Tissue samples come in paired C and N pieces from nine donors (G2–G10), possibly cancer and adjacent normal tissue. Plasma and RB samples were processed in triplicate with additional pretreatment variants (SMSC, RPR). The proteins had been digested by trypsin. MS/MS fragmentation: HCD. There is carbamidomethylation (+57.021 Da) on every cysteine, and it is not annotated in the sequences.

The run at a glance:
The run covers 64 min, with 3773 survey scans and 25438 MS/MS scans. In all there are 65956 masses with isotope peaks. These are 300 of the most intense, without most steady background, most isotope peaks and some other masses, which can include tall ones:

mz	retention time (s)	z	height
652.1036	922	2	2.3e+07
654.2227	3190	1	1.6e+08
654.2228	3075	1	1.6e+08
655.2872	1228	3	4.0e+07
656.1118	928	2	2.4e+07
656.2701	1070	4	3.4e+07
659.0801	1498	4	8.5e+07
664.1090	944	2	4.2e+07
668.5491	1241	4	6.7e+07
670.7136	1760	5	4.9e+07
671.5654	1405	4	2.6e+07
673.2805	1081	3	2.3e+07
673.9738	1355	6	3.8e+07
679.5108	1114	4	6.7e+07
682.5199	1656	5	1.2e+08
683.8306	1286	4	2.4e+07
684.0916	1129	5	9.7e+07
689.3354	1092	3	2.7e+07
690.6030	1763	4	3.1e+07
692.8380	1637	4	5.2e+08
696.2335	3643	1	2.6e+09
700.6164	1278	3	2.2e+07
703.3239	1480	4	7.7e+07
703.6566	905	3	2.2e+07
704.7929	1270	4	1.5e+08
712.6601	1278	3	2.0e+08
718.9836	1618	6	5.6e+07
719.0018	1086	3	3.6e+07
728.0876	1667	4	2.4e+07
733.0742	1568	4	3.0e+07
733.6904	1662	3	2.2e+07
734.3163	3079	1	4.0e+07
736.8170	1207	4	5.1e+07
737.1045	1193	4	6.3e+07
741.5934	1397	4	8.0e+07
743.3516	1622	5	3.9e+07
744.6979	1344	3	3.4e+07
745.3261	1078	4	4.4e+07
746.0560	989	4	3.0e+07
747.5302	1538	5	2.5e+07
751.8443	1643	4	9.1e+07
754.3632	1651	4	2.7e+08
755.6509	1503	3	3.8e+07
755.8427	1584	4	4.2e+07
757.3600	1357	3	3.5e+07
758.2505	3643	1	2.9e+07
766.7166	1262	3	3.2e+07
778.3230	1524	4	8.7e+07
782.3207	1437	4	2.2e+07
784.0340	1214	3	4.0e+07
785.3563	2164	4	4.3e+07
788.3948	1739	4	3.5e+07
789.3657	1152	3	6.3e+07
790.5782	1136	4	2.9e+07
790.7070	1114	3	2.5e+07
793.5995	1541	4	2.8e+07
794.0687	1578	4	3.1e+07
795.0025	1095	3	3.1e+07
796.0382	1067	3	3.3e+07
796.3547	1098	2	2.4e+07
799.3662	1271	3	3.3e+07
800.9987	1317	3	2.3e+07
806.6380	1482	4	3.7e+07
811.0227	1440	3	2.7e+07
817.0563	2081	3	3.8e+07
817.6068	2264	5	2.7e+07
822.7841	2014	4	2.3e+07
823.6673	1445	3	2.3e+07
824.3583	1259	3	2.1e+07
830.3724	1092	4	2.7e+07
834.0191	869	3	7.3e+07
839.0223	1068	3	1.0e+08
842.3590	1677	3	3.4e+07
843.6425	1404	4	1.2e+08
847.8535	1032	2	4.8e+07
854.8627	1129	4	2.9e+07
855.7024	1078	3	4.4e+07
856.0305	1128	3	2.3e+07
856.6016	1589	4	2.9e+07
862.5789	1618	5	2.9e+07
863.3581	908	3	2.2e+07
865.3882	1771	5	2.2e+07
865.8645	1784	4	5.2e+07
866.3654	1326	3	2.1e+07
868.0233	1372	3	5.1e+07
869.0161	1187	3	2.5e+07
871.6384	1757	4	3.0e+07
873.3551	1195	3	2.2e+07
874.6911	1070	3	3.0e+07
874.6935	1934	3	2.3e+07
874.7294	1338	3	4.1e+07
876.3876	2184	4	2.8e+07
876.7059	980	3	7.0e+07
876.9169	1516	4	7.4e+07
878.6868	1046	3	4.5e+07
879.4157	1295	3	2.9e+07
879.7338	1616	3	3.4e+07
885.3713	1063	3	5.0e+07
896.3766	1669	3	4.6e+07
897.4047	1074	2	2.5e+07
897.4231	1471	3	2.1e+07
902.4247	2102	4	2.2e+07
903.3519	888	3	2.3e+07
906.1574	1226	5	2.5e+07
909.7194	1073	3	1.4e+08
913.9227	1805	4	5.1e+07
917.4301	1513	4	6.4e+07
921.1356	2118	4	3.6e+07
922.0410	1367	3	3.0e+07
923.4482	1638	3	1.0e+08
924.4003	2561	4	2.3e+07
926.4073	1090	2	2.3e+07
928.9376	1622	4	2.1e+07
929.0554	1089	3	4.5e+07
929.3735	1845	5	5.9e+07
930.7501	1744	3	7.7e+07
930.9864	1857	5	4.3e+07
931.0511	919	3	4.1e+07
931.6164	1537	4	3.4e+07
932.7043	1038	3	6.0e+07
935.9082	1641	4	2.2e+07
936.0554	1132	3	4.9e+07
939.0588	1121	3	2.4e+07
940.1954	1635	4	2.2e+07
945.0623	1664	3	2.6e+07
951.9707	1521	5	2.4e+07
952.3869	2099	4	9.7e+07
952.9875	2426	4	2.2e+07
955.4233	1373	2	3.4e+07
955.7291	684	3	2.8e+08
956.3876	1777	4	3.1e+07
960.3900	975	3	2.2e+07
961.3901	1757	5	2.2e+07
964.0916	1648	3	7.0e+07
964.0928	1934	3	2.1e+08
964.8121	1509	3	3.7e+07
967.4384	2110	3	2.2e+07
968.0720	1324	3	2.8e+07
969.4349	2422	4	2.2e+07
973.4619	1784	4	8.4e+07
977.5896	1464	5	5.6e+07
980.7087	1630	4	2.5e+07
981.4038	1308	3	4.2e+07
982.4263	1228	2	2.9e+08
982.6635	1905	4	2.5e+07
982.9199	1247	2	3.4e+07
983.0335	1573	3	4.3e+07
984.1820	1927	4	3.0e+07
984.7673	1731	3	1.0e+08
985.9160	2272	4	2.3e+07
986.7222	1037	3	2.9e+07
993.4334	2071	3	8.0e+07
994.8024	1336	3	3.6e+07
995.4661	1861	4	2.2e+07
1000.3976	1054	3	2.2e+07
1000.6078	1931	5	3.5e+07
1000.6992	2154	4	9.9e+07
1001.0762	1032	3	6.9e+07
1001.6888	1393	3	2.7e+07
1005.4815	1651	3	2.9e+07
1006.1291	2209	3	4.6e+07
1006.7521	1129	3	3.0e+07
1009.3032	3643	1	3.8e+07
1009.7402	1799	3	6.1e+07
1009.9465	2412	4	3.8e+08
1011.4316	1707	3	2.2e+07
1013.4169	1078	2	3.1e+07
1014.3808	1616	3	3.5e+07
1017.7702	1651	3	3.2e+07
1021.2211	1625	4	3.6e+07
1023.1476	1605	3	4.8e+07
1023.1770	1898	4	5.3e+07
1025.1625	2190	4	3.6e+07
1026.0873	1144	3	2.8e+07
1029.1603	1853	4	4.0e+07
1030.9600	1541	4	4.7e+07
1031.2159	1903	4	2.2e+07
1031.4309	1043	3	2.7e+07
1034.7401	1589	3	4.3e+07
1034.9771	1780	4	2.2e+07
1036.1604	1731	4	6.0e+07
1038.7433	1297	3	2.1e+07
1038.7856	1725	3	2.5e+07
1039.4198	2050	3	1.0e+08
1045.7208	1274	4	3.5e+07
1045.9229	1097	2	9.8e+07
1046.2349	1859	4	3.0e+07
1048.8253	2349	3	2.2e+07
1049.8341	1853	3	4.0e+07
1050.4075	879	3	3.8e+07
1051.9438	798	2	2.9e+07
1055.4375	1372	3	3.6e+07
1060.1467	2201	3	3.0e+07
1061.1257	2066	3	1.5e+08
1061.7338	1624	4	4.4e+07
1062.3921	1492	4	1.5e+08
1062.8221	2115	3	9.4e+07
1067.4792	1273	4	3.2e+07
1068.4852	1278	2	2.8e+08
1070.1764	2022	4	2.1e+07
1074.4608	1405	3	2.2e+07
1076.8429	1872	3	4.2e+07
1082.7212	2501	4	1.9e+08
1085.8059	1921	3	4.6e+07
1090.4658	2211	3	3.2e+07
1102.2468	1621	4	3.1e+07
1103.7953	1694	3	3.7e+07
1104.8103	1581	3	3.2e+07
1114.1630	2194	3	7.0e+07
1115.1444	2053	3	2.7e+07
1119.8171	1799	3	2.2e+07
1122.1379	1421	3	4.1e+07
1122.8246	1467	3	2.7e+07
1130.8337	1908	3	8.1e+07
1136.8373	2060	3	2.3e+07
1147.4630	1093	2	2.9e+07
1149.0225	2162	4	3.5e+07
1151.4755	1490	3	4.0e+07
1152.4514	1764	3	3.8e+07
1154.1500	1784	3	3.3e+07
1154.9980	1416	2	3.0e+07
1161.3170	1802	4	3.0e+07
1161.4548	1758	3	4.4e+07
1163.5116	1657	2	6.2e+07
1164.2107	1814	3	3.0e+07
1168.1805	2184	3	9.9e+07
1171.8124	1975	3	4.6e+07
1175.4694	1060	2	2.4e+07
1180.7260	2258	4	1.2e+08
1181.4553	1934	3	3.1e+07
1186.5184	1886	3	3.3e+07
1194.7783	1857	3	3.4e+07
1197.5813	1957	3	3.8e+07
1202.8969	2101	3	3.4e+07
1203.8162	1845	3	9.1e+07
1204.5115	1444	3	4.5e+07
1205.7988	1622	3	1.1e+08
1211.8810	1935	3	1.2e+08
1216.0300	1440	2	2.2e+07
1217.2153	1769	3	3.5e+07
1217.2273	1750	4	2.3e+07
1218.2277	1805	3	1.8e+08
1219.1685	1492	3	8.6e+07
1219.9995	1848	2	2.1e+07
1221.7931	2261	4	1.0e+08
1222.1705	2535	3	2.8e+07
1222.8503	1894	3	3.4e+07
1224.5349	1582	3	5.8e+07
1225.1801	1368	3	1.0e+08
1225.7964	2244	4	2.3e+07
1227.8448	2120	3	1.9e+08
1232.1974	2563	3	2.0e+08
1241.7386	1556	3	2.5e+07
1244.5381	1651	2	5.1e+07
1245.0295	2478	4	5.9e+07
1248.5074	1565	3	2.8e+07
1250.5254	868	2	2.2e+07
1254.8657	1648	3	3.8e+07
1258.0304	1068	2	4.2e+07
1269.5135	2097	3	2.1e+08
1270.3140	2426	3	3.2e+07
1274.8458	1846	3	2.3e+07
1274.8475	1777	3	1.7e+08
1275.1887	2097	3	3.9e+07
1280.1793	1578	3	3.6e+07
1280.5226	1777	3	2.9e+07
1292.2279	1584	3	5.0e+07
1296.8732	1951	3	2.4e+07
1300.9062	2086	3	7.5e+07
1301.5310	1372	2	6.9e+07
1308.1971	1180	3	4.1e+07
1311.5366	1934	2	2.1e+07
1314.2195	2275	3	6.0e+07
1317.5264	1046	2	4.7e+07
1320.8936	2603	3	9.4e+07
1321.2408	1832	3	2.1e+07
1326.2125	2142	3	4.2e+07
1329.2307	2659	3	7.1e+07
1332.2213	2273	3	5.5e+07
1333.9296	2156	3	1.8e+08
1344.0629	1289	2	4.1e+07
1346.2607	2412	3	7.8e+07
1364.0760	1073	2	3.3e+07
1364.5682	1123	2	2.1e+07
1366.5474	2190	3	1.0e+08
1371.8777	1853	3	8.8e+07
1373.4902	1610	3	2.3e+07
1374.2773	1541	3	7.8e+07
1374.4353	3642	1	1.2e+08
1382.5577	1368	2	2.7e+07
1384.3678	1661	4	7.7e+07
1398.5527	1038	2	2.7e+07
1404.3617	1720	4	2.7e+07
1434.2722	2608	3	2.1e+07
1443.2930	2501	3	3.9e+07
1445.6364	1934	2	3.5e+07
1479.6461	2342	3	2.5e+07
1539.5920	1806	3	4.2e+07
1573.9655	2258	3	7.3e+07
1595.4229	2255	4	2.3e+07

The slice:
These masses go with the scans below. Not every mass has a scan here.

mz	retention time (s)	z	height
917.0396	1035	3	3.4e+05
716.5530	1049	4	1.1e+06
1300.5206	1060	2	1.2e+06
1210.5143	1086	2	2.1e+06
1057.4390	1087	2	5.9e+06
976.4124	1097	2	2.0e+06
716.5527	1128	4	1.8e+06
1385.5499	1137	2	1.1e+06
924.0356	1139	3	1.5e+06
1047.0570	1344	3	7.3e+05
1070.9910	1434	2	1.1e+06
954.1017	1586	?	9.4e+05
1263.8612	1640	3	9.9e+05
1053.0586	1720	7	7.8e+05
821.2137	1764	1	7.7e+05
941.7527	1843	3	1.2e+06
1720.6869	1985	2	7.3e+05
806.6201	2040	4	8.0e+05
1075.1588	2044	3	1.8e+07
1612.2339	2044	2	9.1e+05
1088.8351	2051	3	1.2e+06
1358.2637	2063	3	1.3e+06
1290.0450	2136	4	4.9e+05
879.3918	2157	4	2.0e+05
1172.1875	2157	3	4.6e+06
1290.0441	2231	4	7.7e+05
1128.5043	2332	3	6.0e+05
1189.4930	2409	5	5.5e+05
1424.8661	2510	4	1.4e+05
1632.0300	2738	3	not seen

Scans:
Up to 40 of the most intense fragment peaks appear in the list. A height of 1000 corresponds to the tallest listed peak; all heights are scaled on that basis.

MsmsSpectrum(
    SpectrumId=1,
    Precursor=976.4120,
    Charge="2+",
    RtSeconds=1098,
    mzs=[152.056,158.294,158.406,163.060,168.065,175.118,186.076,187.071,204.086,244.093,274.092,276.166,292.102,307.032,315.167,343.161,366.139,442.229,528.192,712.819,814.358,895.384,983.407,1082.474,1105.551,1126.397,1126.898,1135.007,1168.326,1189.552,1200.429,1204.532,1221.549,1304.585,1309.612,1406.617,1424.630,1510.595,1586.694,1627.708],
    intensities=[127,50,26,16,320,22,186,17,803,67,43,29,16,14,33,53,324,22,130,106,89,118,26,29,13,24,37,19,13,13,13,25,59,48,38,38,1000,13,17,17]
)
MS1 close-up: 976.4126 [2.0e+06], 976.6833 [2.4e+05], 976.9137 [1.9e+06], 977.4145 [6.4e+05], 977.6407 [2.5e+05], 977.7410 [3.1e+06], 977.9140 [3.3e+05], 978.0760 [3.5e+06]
Ions assigned:
* 175.118 = y1+ +R
* 276.166 = y2+ +T
* 187.071 = b2+ +DA
* 244.093 = b3+ +G
* 343.161 = b4+ +V
* 442.229 = b5+ +V
* 315.167 = a4+
* 168.065 = oxonium HexNAc-2H2O
* 186.076 = oxonium HexNAc-H2O
* 204.086 = oxonium HexNAc
* 366.139 = oxonium HexHexNAc
* 528.192 = oxonium Hex2HexNAc
* 712.819 = Y1++
* 814.358 = Y2++
* 895.384 = Y3++
* 1221.549 = Y0+
* 1424.630 = Y1+
* 1627.708 = Y2+
Best match: DAGVVCTNETR plus an N-glycan near 730 Da; its composition is open
Confidence in the match: 0.90

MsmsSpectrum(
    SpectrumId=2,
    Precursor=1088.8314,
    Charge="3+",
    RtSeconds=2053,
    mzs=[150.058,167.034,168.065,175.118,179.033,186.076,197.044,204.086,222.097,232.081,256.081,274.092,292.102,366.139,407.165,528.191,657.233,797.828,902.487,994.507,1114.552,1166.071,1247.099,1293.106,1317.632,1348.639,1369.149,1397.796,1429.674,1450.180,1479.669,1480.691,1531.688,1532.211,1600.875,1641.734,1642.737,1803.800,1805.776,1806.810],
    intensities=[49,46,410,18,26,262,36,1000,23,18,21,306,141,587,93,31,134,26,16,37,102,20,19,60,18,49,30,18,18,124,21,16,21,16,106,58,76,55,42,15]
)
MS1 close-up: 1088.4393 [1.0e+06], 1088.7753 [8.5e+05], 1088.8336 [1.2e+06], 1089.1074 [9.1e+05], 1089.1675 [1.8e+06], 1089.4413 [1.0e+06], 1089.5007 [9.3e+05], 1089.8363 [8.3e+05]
Ions assigned: none
Best match: unidentified

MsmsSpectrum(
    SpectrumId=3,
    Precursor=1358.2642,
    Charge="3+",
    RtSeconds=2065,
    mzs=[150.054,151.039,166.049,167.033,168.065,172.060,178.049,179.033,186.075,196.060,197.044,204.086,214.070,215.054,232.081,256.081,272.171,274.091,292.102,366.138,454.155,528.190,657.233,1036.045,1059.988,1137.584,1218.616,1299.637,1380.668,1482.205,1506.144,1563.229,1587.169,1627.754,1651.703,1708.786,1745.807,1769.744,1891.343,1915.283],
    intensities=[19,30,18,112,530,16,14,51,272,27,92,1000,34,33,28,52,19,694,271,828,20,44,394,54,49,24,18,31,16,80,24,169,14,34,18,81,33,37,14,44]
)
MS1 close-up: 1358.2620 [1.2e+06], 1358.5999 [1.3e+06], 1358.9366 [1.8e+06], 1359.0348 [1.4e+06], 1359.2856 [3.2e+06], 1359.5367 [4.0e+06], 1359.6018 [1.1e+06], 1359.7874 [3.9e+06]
Ions assigned: none
Best match: none found

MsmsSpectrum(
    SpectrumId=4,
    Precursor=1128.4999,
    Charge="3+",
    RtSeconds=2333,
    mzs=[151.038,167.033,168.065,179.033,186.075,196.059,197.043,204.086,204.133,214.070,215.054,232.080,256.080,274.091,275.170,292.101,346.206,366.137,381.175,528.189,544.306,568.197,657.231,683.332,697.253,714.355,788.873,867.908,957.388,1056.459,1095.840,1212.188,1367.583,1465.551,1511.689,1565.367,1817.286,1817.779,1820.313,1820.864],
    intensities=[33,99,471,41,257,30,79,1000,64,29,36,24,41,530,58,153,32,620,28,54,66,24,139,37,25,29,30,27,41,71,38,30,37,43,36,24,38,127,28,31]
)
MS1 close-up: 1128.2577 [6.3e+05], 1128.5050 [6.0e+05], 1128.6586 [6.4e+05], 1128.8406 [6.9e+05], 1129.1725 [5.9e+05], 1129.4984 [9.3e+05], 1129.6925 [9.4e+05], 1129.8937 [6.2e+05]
Ions assigned:
* 204.133 = y2+ +GK
* 275.170 = y3+ +A
* 346.206 = y4+ +A
* 544.306 = y6+ +PT
* 1465.551 = y14+
* 867.908 = b18++
* 1367.583 = y14-H3PO4+
* 1095.840 = precursor-H3PO4+++
Best match: TGPPADSSKPIGPDDAIDALSSDFTCGS[Phospho]PTAAGK
Confidence in the match: 0.50
Runners-up: something else 0.50

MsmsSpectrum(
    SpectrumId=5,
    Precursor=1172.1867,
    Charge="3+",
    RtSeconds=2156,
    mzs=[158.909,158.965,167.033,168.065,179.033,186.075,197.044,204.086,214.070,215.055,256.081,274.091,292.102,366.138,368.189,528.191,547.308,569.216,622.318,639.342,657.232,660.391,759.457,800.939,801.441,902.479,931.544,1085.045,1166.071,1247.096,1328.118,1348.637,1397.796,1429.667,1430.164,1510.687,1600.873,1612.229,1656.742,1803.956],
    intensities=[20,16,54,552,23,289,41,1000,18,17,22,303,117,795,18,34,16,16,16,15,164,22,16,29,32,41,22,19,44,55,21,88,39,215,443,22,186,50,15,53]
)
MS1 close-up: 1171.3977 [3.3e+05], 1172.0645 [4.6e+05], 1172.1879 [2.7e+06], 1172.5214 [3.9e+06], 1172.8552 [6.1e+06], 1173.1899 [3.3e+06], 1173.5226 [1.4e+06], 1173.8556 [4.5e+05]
Ions assigned:
* 547.308 = y5+
* 660.391 = y6+ +L
* 759.457 = y7+ +V
* 931.544 = y9+ +TA
* 368.189 = b4+
* 639.342 = b7+ +VTA
* 622.318 = b7-NH3+
* 168.065 = oxonium HexNAc-2H2O
* 186.075 = oxonium HexNAc-H2O
* 204.086 = oxonium HexNAc
* 274.091 = oxonium NeuAc-H2O
* 292.102 = oxonium NeuAc
* 366.138 = oxonium HexHexNAc
* 528.191 = oxonium Hex2HexNAc
* 657.232 = oxonium HexHexNAcNeuAc
* 800.939 = Y1++
* 902.479 = Y2++
* 1397.796 = Y0+
* 1600.873 = Y1+
* 1803.956 = Y2+
* 801.441 = Y1++ isotope
Best match: VPGN[Glycan:HexNAc5Hex5NeuAc1]VTAVLGETLK
Confidence in the match: 0.90

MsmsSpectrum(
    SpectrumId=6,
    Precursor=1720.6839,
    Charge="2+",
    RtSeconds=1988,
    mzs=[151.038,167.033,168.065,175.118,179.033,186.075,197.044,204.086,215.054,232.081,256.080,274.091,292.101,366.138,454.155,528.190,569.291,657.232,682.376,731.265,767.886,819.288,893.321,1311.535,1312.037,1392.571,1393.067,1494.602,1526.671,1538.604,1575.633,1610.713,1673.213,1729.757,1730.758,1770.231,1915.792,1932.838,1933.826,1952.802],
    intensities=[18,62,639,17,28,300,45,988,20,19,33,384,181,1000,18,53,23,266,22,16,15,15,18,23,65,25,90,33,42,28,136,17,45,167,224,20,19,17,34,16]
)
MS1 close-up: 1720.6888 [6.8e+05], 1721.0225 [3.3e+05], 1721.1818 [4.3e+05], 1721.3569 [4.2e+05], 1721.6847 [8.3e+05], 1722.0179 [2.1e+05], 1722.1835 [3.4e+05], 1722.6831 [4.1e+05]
Ions assigned: none
Best match: unassigned

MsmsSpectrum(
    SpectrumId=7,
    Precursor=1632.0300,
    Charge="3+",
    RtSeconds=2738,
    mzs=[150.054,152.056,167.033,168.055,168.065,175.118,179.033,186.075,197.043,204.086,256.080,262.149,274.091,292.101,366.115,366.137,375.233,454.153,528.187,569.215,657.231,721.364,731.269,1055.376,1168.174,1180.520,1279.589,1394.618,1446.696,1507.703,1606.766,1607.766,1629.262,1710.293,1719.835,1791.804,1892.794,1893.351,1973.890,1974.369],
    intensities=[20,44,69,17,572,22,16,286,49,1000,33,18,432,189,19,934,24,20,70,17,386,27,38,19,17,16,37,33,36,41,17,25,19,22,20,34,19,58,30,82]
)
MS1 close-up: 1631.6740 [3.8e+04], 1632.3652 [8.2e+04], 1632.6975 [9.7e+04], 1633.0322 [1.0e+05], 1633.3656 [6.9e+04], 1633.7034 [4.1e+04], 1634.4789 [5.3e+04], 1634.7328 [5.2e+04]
Ions assigned:
* 175.118 = y1+ +R
* 262.149 = y2+ +S
* 375.233 = y3+ +L
* 721.364 = y6+ +CSV
* 1180.520 = y10+
* 1279.589 = y11+ +V
* 1394.618 = y12+ +D
* 1507.703 = y13+ +L
* 1606.766 = y14+ +V
* 1719.835 = y15+ +L
* 168.065 = oxonium HexNAc-2H2O
* 186.075 = oxonium HexNAc-H2O
* 204.086 = oxonium HexNAc
* 274.091 = oxonium NeuAc-H2O
* 292.101 = oxonium NeuAc
* 366.137 = oxonium HexHexNAc
* 528.187 = oxonium Hex2HexNAc
* 657.231 = oxonium HexHexNAcNeuAc
* 1446.696 = Y1++
* 1629.262 = Y3++
* 1710.293 = Y4++
* 1607.766 = y14+ isotope
Best match: VENTTVYYLVLDVQESDCSVLSR plus an N-glycan near 2205 Da; its composition is open
Confidence in the match: 0.90

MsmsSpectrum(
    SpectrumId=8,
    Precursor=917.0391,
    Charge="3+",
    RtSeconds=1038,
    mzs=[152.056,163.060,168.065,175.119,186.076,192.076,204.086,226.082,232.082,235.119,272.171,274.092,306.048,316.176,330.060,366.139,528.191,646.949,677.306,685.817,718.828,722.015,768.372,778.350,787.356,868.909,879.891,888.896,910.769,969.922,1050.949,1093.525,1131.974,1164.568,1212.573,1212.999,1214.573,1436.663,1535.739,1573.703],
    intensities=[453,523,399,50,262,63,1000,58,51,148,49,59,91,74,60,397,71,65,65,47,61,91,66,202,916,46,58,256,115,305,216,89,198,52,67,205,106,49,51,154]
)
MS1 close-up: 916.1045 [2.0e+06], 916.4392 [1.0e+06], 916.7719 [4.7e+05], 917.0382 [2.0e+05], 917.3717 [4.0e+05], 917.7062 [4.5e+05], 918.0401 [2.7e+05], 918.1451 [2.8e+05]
Ions assigned:
* 175.119 = y1+ +R
* 235.119 = b2+ +HP
* 316.176 = b3-H2O+
* 168.065 = oxonium HexNAc-2H2O
* 186.076 = oxonium HexNAc-H2O
* 204.086 = oxonium HexNAc
* 366.139 = oxonium HexHexNAc
* 528.191 = oxonium Hex2HexNAc
* 646.949 = Y3+++
* 685.817 = Y0++
* 787.356 = Y1++
* 888.896 = Y2++
* 969.922 = Y3++
* 1050.949 = Y4++
* 1131.974 = Y5++
* 1573.703 = Y1+
Best match: HPVNECAPYQR carrying about 1378 Da of N-glycan of unsettled composition
Confidence in the match: 0.90

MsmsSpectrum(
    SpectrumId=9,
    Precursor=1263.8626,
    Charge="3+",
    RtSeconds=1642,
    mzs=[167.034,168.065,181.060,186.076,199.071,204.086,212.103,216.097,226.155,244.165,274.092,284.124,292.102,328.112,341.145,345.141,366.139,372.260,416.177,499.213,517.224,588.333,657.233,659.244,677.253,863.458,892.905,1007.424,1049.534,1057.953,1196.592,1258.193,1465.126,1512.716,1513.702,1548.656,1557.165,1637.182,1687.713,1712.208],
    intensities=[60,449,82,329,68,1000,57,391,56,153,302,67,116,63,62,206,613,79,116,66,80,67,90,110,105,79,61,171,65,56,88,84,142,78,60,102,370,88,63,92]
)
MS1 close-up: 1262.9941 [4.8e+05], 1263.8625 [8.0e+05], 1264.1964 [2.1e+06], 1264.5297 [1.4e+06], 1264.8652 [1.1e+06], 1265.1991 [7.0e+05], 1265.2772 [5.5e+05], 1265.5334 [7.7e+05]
Ions assigned:
* 244.165 = y2+ +PK
* 372.260 = y3+ +K
* 588.333 = y5+ +SE
* 863.458 = y7+ +FQ
* 1049.534 = y9+ +GE
* 1196.592 = y10+ +F
* 1007.424 = y17++
* 1057.953 = y18++ +T
* 1465.126 = y27++
* 1557.165 = y29++ +PS
* 1637.182 = y30++ +C
* 1687.713 = y31++ +T
* 216.097 = b2+ +SQ
* 345.141 = b3+ +E
* 416.177 = b4+ +A
* 517.224 = b5+ +T
* 677.253 = b6+ +C
* 226.155 = y2-H2O+
* 1548.656 = y29-NH3++
* 199.071 = b2-NH3+
* 328.112 = b3-NH3+
* 499.213 = b5-H2O+
* 659.244 = b6-H2O+
* 1258.193 = precursor-NH3+++
* 212.103 = int. PN
* 341.145 = int. PNE
Best match: SQEATCPSPASSGASQETPNECSDDFGEFQSEKPK
Confidence in the match: 0.90

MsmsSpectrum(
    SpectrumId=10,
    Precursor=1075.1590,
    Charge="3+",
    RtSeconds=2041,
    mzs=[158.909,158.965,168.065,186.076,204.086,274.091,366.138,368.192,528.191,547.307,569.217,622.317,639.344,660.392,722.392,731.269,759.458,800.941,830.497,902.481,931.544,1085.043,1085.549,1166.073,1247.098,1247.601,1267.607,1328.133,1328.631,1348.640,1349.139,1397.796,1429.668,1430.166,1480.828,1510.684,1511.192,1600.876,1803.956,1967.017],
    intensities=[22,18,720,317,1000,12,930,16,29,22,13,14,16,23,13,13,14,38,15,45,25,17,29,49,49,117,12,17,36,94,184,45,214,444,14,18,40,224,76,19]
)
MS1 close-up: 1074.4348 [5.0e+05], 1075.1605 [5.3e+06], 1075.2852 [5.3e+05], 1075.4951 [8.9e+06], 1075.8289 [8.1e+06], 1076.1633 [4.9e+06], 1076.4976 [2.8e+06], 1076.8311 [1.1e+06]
Ions assigned:
* 547.307 = y5+
* 660.392 = y6+ +L
* 759.458 = y7+ +V
* 830.497 = y8+ +A
* 931.544 = y9+ +T
* 368.192 = b4+
* 639.344 = b7+ +VTA
* 622.317 = b7-NH3+
* 168.065 = oxonium HexNAc-2H2O
* 186.076 = oxonium HexNAc-H2O
* 204.086 = oxonium HexNAc
* 366.138 = oxonium HexHexNAc
* 528.191 = oxonium Hex2HexNAc
* 800.941 = Y1++
* 902.481 = Y2++
* 1397.796 = Y0+
* 1600.876 = Y1+
* 1803.956 = Y2+
Best match: VPGN[Glycan:HexNAc5Hex5]VTAVLGETLK
Confidence in the match: 0.90

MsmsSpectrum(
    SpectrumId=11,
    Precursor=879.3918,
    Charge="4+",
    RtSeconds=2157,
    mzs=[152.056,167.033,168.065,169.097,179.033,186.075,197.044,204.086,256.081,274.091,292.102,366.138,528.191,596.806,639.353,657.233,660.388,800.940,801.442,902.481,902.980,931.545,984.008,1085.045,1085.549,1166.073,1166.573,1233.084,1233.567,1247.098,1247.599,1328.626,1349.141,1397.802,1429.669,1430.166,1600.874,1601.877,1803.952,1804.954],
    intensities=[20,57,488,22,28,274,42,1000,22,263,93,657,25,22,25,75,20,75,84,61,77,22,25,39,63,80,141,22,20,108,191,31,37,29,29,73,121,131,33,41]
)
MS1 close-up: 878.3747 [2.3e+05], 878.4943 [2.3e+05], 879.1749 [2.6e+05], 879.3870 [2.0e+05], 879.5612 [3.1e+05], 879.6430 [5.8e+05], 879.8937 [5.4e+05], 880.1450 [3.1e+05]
Ions assigned:
* 660.388 = y6+
* 931.545 = y9+ +TAV
* 639.353 = b7+
* 168.065 = oxonium HexNAc-2H2O
* 186.075 = oxonium HexNAc-H2O
* 204.086 = oxonium HexNAc
* 274.091 = oxonium NeuAc-H2O
* 292.102 = oxonium NeuAc
* 366.138 = oxonium HexHexNAc
* 528.191 = oxonium Hex2HexNAc
* 657.233 = oxonium HexHexNAcNeuAc
* 800.940 = Y1++
* 902.481 = Y2++
* 1397.802 = Y0+
* 1600.874 = Y1+
* 1803.952 = Y2+
* 801.442 = Y1++ isotope
* 902.980 = Y2++ isotope
* 1601.877 = Y1+ isotope
* 1804.954 = Y2+ isotope
Best match: VPGN[Glycan:HexNAc5Hex5NeuAc1]VTAVLGETLK
Confidence in the match: 0.90

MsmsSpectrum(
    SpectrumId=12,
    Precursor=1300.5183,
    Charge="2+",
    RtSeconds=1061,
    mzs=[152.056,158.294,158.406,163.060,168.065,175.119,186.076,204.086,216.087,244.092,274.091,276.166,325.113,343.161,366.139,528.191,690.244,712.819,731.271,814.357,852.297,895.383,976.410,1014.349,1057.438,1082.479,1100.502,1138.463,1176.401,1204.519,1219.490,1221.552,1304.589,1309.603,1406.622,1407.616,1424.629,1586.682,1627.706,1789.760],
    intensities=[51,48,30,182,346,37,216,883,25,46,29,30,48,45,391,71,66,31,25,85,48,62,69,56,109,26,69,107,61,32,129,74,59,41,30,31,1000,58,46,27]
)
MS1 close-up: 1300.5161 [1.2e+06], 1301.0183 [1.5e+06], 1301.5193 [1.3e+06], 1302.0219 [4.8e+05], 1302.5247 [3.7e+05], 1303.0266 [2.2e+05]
Ions assigned:
* 175.119 = y1+ +R
* 276.166 = y2+ +T
* 244.092 = b3+ +DAG
* 343.161 = b4+ +V
* 168.065 = oxonium HexNAc-2H2O
* 186.076 = oxonium HexNAc-H2O
* 204.086 = oxonium HexNAc
* 366.139 = oxonium HexHexNAc
* 528.191 = oxonium Hex2HexNAc
* 712.819 = Y1++
* 814.357 = Y2++
* 895.383 = Y3++
* 976.410 = Y4++
* 1057.438 = Y5++
* 1221.552 = Y0+
* 1424.629 = Y1+
* 1627.706 = Y2+
* 1789.760 = Y3+
Best match: DAGVVCTNETR plus an N-glycan near 1378 Da; its composition is open
Confidence in the match: 0.90

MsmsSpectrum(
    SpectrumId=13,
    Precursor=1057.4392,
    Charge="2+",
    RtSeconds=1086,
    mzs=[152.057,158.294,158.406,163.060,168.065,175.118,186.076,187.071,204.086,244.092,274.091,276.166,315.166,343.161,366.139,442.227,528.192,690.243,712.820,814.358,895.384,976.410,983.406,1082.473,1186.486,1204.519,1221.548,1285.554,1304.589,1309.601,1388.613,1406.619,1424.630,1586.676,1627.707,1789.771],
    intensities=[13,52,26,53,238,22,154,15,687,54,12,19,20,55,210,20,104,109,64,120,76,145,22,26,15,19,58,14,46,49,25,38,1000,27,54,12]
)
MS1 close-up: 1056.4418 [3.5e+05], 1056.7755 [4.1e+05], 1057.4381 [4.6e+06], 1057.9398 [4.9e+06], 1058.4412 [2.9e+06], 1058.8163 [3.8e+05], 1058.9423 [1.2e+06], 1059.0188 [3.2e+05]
Ions assigned:
* 175.118 = y1+ +R
* 276.166 = y2+ +T
* 187.071 = b2+ +DA
* 244.092 = b3+ +G
* 343.161 = b4+ +V
* 442.227 = b5+ +V
* 315.166 = a4+
* 168.065 = oxonium HexNAc-2H2O
* 186.076 = oxonium HexNAc-H2O
* 204.086 = oxonium HexNAc
* 366.139 = oxonium HexHexNAc
* 528.192 = oxonium Hex2HexNAc
* 712.820 = Y1++
* 814.358 = Y2++
* 895.384 = Y3++
* 976.410 = Y4++
* 1221.548 = Y0+
* 1424.630 = Y1+
* 1627.707 = Y2+
* 1789.771 = Y3+
Best match: DAGVVCTN[Glycan:HexNAc2Hex3]ETR
Confidence in the match: 0.90

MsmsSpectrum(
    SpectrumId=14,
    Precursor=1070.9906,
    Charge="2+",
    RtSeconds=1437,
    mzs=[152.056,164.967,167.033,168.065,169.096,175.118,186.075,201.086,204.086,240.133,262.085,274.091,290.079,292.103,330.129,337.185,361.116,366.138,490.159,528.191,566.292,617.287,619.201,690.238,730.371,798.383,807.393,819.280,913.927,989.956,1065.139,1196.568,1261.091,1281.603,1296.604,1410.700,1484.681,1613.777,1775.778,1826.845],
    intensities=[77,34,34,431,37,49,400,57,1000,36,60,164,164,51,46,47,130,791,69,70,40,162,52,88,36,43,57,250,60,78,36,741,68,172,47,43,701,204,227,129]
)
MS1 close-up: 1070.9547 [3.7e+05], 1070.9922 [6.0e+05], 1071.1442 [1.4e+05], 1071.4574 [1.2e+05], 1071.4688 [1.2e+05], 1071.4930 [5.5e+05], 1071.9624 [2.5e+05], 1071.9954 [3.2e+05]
Ions assigned: none
Best match: unidentified

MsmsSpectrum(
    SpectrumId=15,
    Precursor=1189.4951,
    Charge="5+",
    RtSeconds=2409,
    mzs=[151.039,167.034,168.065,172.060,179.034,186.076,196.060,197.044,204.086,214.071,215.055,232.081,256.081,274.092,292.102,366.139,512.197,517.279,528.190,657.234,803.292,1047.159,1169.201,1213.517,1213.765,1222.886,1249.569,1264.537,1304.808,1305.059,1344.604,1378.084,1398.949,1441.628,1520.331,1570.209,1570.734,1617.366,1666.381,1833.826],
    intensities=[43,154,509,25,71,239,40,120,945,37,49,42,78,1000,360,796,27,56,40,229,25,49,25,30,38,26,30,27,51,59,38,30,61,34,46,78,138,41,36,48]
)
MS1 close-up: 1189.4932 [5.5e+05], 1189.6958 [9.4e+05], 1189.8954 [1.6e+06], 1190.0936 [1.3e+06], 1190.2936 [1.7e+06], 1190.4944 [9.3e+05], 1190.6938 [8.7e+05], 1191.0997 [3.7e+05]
Ions assigned: none
Best match: unidentified

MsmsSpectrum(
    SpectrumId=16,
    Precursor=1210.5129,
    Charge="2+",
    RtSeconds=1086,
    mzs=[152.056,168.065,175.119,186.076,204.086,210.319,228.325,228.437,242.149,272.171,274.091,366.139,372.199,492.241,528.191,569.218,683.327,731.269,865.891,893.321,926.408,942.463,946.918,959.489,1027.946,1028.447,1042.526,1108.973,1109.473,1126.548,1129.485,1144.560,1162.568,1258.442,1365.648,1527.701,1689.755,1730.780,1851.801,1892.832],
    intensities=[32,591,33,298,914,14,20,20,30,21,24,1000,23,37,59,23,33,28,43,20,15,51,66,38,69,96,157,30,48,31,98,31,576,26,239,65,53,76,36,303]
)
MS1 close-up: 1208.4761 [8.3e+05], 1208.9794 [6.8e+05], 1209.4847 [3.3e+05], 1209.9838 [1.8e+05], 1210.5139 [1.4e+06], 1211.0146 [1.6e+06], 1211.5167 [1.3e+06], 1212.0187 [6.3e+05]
Ions assigned:
* 175.119 = y1+ +R
* 242.149 = b2+ +LQ
* 168.065 = oxonium HexNAc-2H2O
* 186.076 = oxonium HexNAc-H2O
* 204.086 = oxonium HexNAc
* 366.139 = oxonium HexHexNAc
* 528.191 = oxonium Hex2HexNAc
* 683.327 = Y2++
* 926.408 = Y5++
* 959.489 = Y0+
* 1162.568 = Y1+
* 1365.648 = Y2+
* 1527.701 = Y3+
* 1689.755 = Y4+
* 1851.801 = Y5+
Best match: LQLSNDN[Glycan:HexNAc4Hex4]R
Confidence in the match: 0.90

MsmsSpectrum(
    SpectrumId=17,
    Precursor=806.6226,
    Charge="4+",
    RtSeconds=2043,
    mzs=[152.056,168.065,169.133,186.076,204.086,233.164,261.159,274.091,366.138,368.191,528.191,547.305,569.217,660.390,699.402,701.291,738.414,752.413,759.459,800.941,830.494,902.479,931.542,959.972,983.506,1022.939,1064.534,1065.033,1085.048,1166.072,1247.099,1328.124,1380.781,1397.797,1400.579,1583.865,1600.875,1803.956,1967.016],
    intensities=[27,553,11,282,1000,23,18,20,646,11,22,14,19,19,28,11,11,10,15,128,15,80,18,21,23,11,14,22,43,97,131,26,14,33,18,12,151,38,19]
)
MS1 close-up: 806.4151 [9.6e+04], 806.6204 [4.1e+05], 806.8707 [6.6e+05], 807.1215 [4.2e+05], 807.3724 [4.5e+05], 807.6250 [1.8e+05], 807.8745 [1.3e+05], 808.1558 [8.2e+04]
Ions assigned:
* 547.305 = y5+
* 660.390 = y6+ +L
* 759.459 = y7+ +V
* 830.494 = y8+ +A
* 931.542 = y9+ +T
* 368.191 = b4+
* 738.414 = b8+
* 169.133 = a2+
* 168.065 = oxonium HexNAc-2H2O
* 186.076 = oxonium HexNAc-H2O
* 204.086 = oxonium HexNAc
* 366.138 = oxonium HexHexNAc
* 528.191 = oxonium Hex2HexNAc
* 699.402 = Y0++
* 800.941 = Y1++
* 902.479 = Y2++
* 983.506 = Y3++
* 1064.534 = Y4++
* 1397.797 = Y0+
* 1600.875 = Y1+
* 1803.956 = Y2+
* 1065.033 = Y4++ isotope
Best match: VPGN[Glycan:HexNAc5Hex5]VTAVLGETLK
Confidence in the match: 0.90

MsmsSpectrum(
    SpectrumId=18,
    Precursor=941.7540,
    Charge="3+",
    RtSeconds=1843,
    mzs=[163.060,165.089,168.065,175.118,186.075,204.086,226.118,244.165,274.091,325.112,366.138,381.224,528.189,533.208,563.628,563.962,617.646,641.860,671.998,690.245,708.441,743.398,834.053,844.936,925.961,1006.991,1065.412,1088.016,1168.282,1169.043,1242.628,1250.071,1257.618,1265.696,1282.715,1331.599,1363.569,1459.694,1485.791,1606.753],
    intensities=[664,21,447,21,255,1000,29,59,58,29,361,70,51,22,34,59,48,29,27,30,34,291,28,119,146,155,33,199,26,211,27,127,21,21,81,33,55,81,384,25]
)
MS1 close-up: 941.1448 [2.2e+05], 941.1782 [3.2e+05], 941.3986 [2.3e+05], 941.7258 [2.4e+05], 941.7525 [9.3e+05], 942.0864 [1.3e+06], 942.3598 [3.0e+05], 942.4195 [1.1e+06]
Ions assigned:
* 244.165 = y2+ +PK
* 381.224 = y3+ +H
* 708.441 = y6+ +TLI
* 168.065 = oxonium HexNAc-2H2O
* 186.075 = oxonium HexNAc-H2O
* 204.086 = oxonium HexNAc
* 366.138 = oxonium HexHexNAc
* 528.189 = oxonium Hex2HexNAc
* 563.628 = Y2+++
* 617.646 = Y3+++
* 641.860 = Y0++
* 743.398 = Y1++
* 844.936 = Y2++
* 925.961 = Y3++
* 1006.991 = Y4++
* 1088.016 = Y5++
* 1282.715 = Y0+
* 1485.791 = Y1+
* 563.962 = Y2+++ isotope
Best match: AEFNITLIHPK, glycosylated (about 1541 Da of glycan, composition uncertain)
Confidence in the match: 0.90

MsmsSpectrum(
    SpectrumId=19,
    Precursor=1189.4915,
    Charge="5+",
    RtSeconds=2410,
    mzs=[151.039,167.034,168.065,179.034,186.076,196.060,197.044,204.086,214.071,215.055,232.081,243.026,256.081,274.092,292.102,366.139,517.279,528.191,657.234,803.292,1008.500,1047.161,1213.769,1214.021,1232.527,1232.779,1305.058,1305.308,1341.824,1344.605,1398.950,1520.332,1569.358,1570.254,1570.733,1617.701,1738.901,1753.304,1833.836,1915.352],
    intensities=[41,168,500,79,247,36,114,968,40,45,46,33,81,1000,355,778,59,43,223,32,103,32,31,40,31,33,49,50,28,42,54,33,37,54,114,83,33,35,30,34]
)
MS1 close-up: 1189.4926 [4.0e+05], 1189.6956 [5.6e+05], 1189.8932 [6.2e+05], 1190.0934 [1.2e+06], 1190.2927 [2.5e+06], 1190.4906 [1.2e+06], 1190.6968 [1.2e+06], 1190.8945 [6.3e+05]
Ions assigned: none
Best match: no confident match

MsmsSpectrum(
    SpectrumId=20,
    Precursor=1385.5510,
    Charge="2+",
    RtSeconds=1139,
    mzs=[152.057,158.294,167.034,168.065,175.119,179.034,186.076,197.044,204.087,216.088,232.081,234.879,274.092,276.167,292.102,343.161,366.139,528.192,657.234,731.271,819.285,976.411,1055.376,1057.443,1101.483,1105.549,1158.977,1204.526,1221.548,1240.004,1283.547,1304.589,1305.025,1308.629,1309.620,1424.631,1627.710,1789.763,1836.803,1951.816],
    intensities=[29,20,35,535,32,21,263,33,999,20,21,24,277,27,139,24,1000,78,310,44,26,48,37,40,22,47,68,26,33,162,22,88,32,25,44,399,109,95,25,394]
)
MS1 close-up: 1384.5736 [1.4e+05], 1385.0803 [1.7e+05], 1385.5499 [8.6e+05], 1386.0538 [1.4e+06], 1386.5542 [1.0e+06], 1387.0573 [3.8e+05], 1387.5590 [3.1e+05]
Ions assigned:
* 175.119 = y1+ +R
* 276.167 = y2+ +T
* 343.161 = b4+
* 168.065 = oxonium HexNAc-2H2O
* 186.076 = oxonium HexNAc-H2O
* 204.087 = oxonium HexNAc
* 274.092 = oxonium NeuAc-H2O
* 292.102 = oxonium NeuAc
* 366.139 = oxonium HexHexNAc
* 528.192 = oxonium Hex2HexNAc
* 657.234 = oxonium HexHexNAcNeuAc
* 976.411 = Y4++
* 1057.443 = Y5++
* 1221.548 = Y0+
* 1424.631 = Y1+
* 1627.710 = Y2+
* 1789.763 = Y3+
* 1951.816 = Y4+
Best match: DAGVVCTN[Glycan:HexNAc3Hex4NeuAc1]ETR
Confidence in the match: 0.90

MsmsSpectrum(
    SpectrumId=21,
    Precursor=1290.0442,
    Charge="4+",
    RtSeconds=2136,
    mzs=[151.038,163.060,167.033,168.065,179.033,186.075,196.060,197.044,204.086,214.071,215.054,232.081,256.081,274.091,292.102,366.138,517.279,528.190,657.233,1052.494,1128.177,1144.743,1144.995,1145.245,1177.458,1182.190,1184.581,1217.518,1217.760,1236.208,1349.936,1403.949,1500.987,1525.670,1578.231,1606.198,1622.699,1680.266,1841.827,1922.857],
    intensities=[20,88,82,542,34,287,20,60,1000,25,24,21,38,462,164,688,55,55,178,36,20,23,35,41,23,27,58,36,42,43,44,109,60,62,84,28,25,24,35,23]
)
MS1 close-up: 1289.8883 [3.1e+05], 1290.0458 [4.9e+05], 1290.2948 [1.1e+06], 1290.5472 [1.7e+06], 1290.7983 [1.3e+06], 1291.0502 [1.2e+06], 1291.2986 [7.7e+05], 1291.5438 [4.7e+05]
Ions assigned: none
Best match: no reliable match

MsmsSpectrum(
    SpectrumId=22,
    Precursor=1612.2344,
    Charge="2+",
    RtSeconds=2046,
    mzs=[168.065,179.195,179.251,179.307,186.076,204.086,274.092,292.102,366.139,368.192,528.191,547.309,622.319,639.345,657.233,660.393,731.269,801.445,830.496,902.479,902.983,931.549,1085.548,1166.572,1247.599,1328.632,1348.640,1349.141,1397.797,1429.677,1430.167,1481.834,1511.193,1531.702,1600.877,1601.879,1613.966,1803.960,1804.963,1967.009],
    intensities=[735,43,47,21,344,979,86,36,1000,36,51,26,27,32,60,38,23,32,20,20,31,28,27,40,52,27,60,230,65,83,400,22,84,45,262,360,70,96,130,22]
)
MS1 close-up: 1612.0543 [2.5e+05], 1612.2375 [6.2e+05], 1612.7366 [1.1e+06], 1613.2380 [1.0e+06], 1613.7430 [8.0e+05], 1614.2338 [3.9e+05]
Ions assigned:
* 547.309 = y5+
* 660.393 = y6+ +L
* 830.496 = y8+ +AV
* 931.549 = y9+ +T
* 368.192 = b4+
* 639.345 = b7+ +VTA
* 622.319 = b7-NH3+
* 168.065 = oxonium HexNAc-2H2O
* 186.076 = oxonium HexNAc-H2O
* 204.086 = oxonium HexNAc
* 366.139 = oxonium HexHexNAc
* 528.191 = oxonium Hex2HexNAc
* 902.479 = Y2++
* 1397.797 = Y0+
* 1600.877 = Y1+
* 1803.960 = Y2+
* 902.983 = Y2++ isotope
* 1601.879 = Y1+ isotope
* 1804.963 = Y2+ isotope
Best match: VPGNVTAVLGETLK, glycosylated (about 1826 Da of glycan, composition uncertain)
Confidence in the match: 0.90

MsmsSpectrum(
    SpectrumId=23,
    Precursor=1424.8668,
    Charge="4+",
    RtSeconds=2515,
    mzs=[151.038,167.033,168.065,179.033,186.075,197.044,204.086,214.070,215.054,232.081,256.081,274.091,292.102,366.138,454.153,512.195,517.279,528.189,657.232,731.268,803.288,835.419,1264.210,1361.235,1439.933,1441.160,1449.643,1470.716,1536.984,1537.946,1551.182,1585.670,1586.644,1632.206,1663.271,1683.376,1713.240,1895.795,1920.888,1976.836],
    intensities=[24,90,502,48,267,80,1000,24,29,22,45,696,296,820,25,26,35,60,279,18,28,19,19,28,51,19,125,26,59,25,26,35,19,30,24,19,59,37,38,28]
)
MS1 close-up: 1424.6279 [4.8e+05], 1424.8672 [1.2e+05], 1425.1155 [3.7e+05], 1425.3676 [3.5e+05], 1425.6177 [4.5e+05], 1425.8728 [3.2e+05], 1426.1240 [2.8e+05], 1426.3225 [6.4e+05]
Ions assigned: none
Best match: no reliable match

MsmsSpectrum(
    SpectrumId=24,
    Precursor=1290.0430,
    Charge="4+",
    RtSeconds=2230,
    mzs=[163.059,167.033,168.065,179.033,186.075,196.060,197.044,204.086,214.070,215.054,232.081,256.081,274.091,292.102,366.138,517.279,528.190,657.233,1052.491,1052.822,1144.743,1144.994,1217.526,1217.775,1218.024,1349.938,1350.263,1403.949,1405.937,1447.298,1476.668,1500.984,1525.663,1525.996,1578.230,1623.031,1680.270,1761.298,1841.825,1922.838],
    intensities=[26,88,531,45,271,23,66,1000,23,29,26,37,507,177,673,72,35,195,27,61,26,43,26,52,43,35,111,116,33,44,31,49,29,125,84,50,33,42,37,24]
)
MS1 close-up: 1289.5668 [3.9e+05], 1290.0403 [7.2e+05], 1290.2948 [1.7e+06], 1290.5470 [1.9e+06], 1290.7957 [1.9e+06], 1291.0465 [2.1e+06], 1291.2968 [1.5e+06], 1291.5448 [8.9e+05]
Ions assigned: none
Best match: no confident match

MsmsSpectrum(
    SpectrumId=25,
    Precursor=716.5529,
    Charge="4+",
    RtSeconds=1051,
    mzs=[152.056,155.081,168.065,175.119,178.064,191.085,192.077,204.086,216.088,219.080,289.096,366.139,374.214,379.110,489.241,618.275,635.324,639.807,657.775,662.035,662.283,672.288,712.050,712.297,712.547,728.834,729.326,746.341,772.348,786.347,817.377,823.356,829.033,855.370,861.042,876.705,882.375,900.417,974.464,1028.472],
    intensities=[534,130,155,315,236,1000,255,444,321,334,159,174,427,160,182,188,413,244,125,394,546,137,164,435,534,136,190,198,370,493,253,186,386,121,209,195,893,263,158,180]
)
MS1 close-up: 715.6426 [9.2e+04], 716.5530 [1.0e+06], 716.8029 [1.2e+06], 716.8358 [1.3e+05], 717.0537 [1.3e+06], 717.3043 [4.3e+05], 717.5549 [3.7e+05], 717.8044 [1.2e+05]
Ions assigned:
* 175.119 = y1+ +R
* 374.214 = y3+ +AQ
* 489.241 = y4+ +D
* 746.341 = y6+ +QE
* 817.377 = y7+ +A
* 672.288 = y11++
* 728.834 = y12++ +I
* 772.348 = y13++ +S
* 729.326 = y18+++
* 786.347 = y20+++ +GN
* 829.033 = y21+++ +Q
* 882.375 = y22+++ +C
* 662.035 = y22++++
* 219.080 = b2+ +SM
* 379.110 = b3+ +C
* 900.417 = y8-CH4SO+
* 1028.472 = y9-CH4SO+
* 191.085 = a2+
* 712.050 = precursor-H2O++++
* 712.297 = precursor-NH3++++
* 289.096 = int. CQ
* 662.283 = y22++++ isotope
* 712.547 = precursor-NH3++++ isotope
Best match: SMCQGNRDENQSINHQM[Oxidation]AQEDAQR
Confidence in the match: 0.95

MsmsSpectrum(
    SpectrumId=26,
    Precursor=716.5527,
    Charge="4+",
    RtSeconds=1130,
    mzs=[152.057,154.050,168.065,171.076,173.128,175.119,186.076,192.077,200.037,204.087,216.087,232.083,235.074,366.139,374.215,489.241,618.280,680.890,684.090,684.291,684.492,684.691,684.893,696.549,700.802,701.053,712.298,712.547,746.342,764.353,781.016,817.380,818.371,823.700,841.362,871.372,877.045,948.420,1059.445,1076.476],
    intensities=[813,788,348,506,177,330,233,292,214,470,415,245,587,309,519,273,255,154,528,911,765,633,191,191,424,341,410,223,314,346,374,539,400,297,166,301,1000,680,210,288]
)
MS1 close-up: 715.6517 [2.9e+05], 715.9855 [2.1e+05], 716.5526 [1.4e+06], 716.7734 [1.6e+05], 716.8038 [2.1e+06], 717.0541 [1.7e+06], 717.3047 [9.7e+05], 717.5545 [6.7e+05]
The same precursor as scan 25. A modification may sit on another residue here, which would move the fragments between the two sites. The peaks in common include that scan's y1+, y3+, y4+, y6+ and y7+.
Ions assigned:
* 175.119 = y1+ +R
* 374.215 = y3+ +AQ
* 489.241 = y4+ +D
* 618.280 = y5+ +E
* 746.342 = y6+ +Q
* 817.380 = y7+ +A
* 948.420 = y8+ +M
* 1076.476 = y9+ +Q
* 764.353 = y13++
* 781.016 = y20+++
* 823.700 = y21+++ +Q
* 877.045 = y22+++ +C
* 235.074 = b2+ +SM[Oxidation]
* 171.076 = b2-CH4SO+
* 712.298 = precursor-NH3++++
* 712.547 = precursor-NH3++++ isotope
Best match: SM[Oxidation]CQGNRDENQSINHQMAQEDAQR
Confidence in the match: 0.99

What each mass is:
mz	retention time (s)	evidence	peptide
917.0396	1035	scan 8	HPVNECAPYQR carrying about 1378 Da of N-glycan of unsettled composition
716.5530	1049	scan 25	SMCQGNRDENQSINHQM[Oxidation]AQEDAQR
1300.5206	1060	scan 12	DAGVVCTNETR with an N-glycan of about 1378 Da, composition not settled
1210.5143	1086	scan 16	LQLSNDN[Glycan:HexNAc4Hex4]R
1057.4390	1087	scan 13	DAGVVCTN[Glycan:HexNAc2Hex3]ETR
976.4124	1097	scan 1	DAGVVCTNETR carrying about 730 Da of N-glycan of unsettled composition
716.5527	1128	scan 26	SM[Oxidation]CQGNRDENQSINHQMAQEDAQR
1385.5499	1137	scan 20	DAGVVCTN[Glycan:HexNAc3Hex4NeuAc1]ETR
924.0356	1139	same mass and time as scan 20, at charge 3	DAGVVCTN[Glycan:HexNAc3Hex4NeuAc1]ETR
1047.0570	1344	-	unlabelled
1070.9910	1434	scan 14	unlabelled
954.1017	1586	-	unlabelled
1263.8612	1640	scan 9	SQEATCPSPASSGASQETPNECSDDFGEFQSEKPK
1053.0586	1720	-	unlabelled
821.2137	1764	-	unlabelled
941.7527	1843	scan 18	AEFNITLIHPK plus an N-glycan near 1541 Da; its composition is open
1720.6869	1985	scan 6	unlabelled
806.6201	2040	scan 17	VPGN[Glycan:HexNAc5Hex5]VTAVLGETLK
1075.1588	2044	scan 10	VPGN[Glycan:HexNAc5Hex5]VTAVLGETLK
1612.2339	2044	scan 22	VPGNVTAVLGETLK with an N-glycan of about 1826 Da, composition not settled
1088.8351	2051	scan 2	unlabelled
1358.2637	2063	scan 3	unlabelled
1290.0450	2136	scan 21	unlabelled
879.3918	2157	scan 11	VPGN[Glycan:HexNAc5Hex5NeuAc1]VTAVLGETLK
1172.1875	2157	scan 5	VPGN[Glycan:HexNAc5Hex5NeuAc1]VTAVLGETLK
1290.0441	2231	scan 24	unlabelled
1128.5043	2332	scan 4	TGPPADSSKPIGPDDAIDALSSDFTCGS[Phospho]PTAAGK (uncertain)
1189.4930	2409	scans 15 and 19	unlabelled
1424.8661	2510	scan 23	unlabelled
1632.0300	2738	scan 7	VENTTVYYLVLDVQESDCSVLSR with an N-glycan of about 2205 Da, composition not settled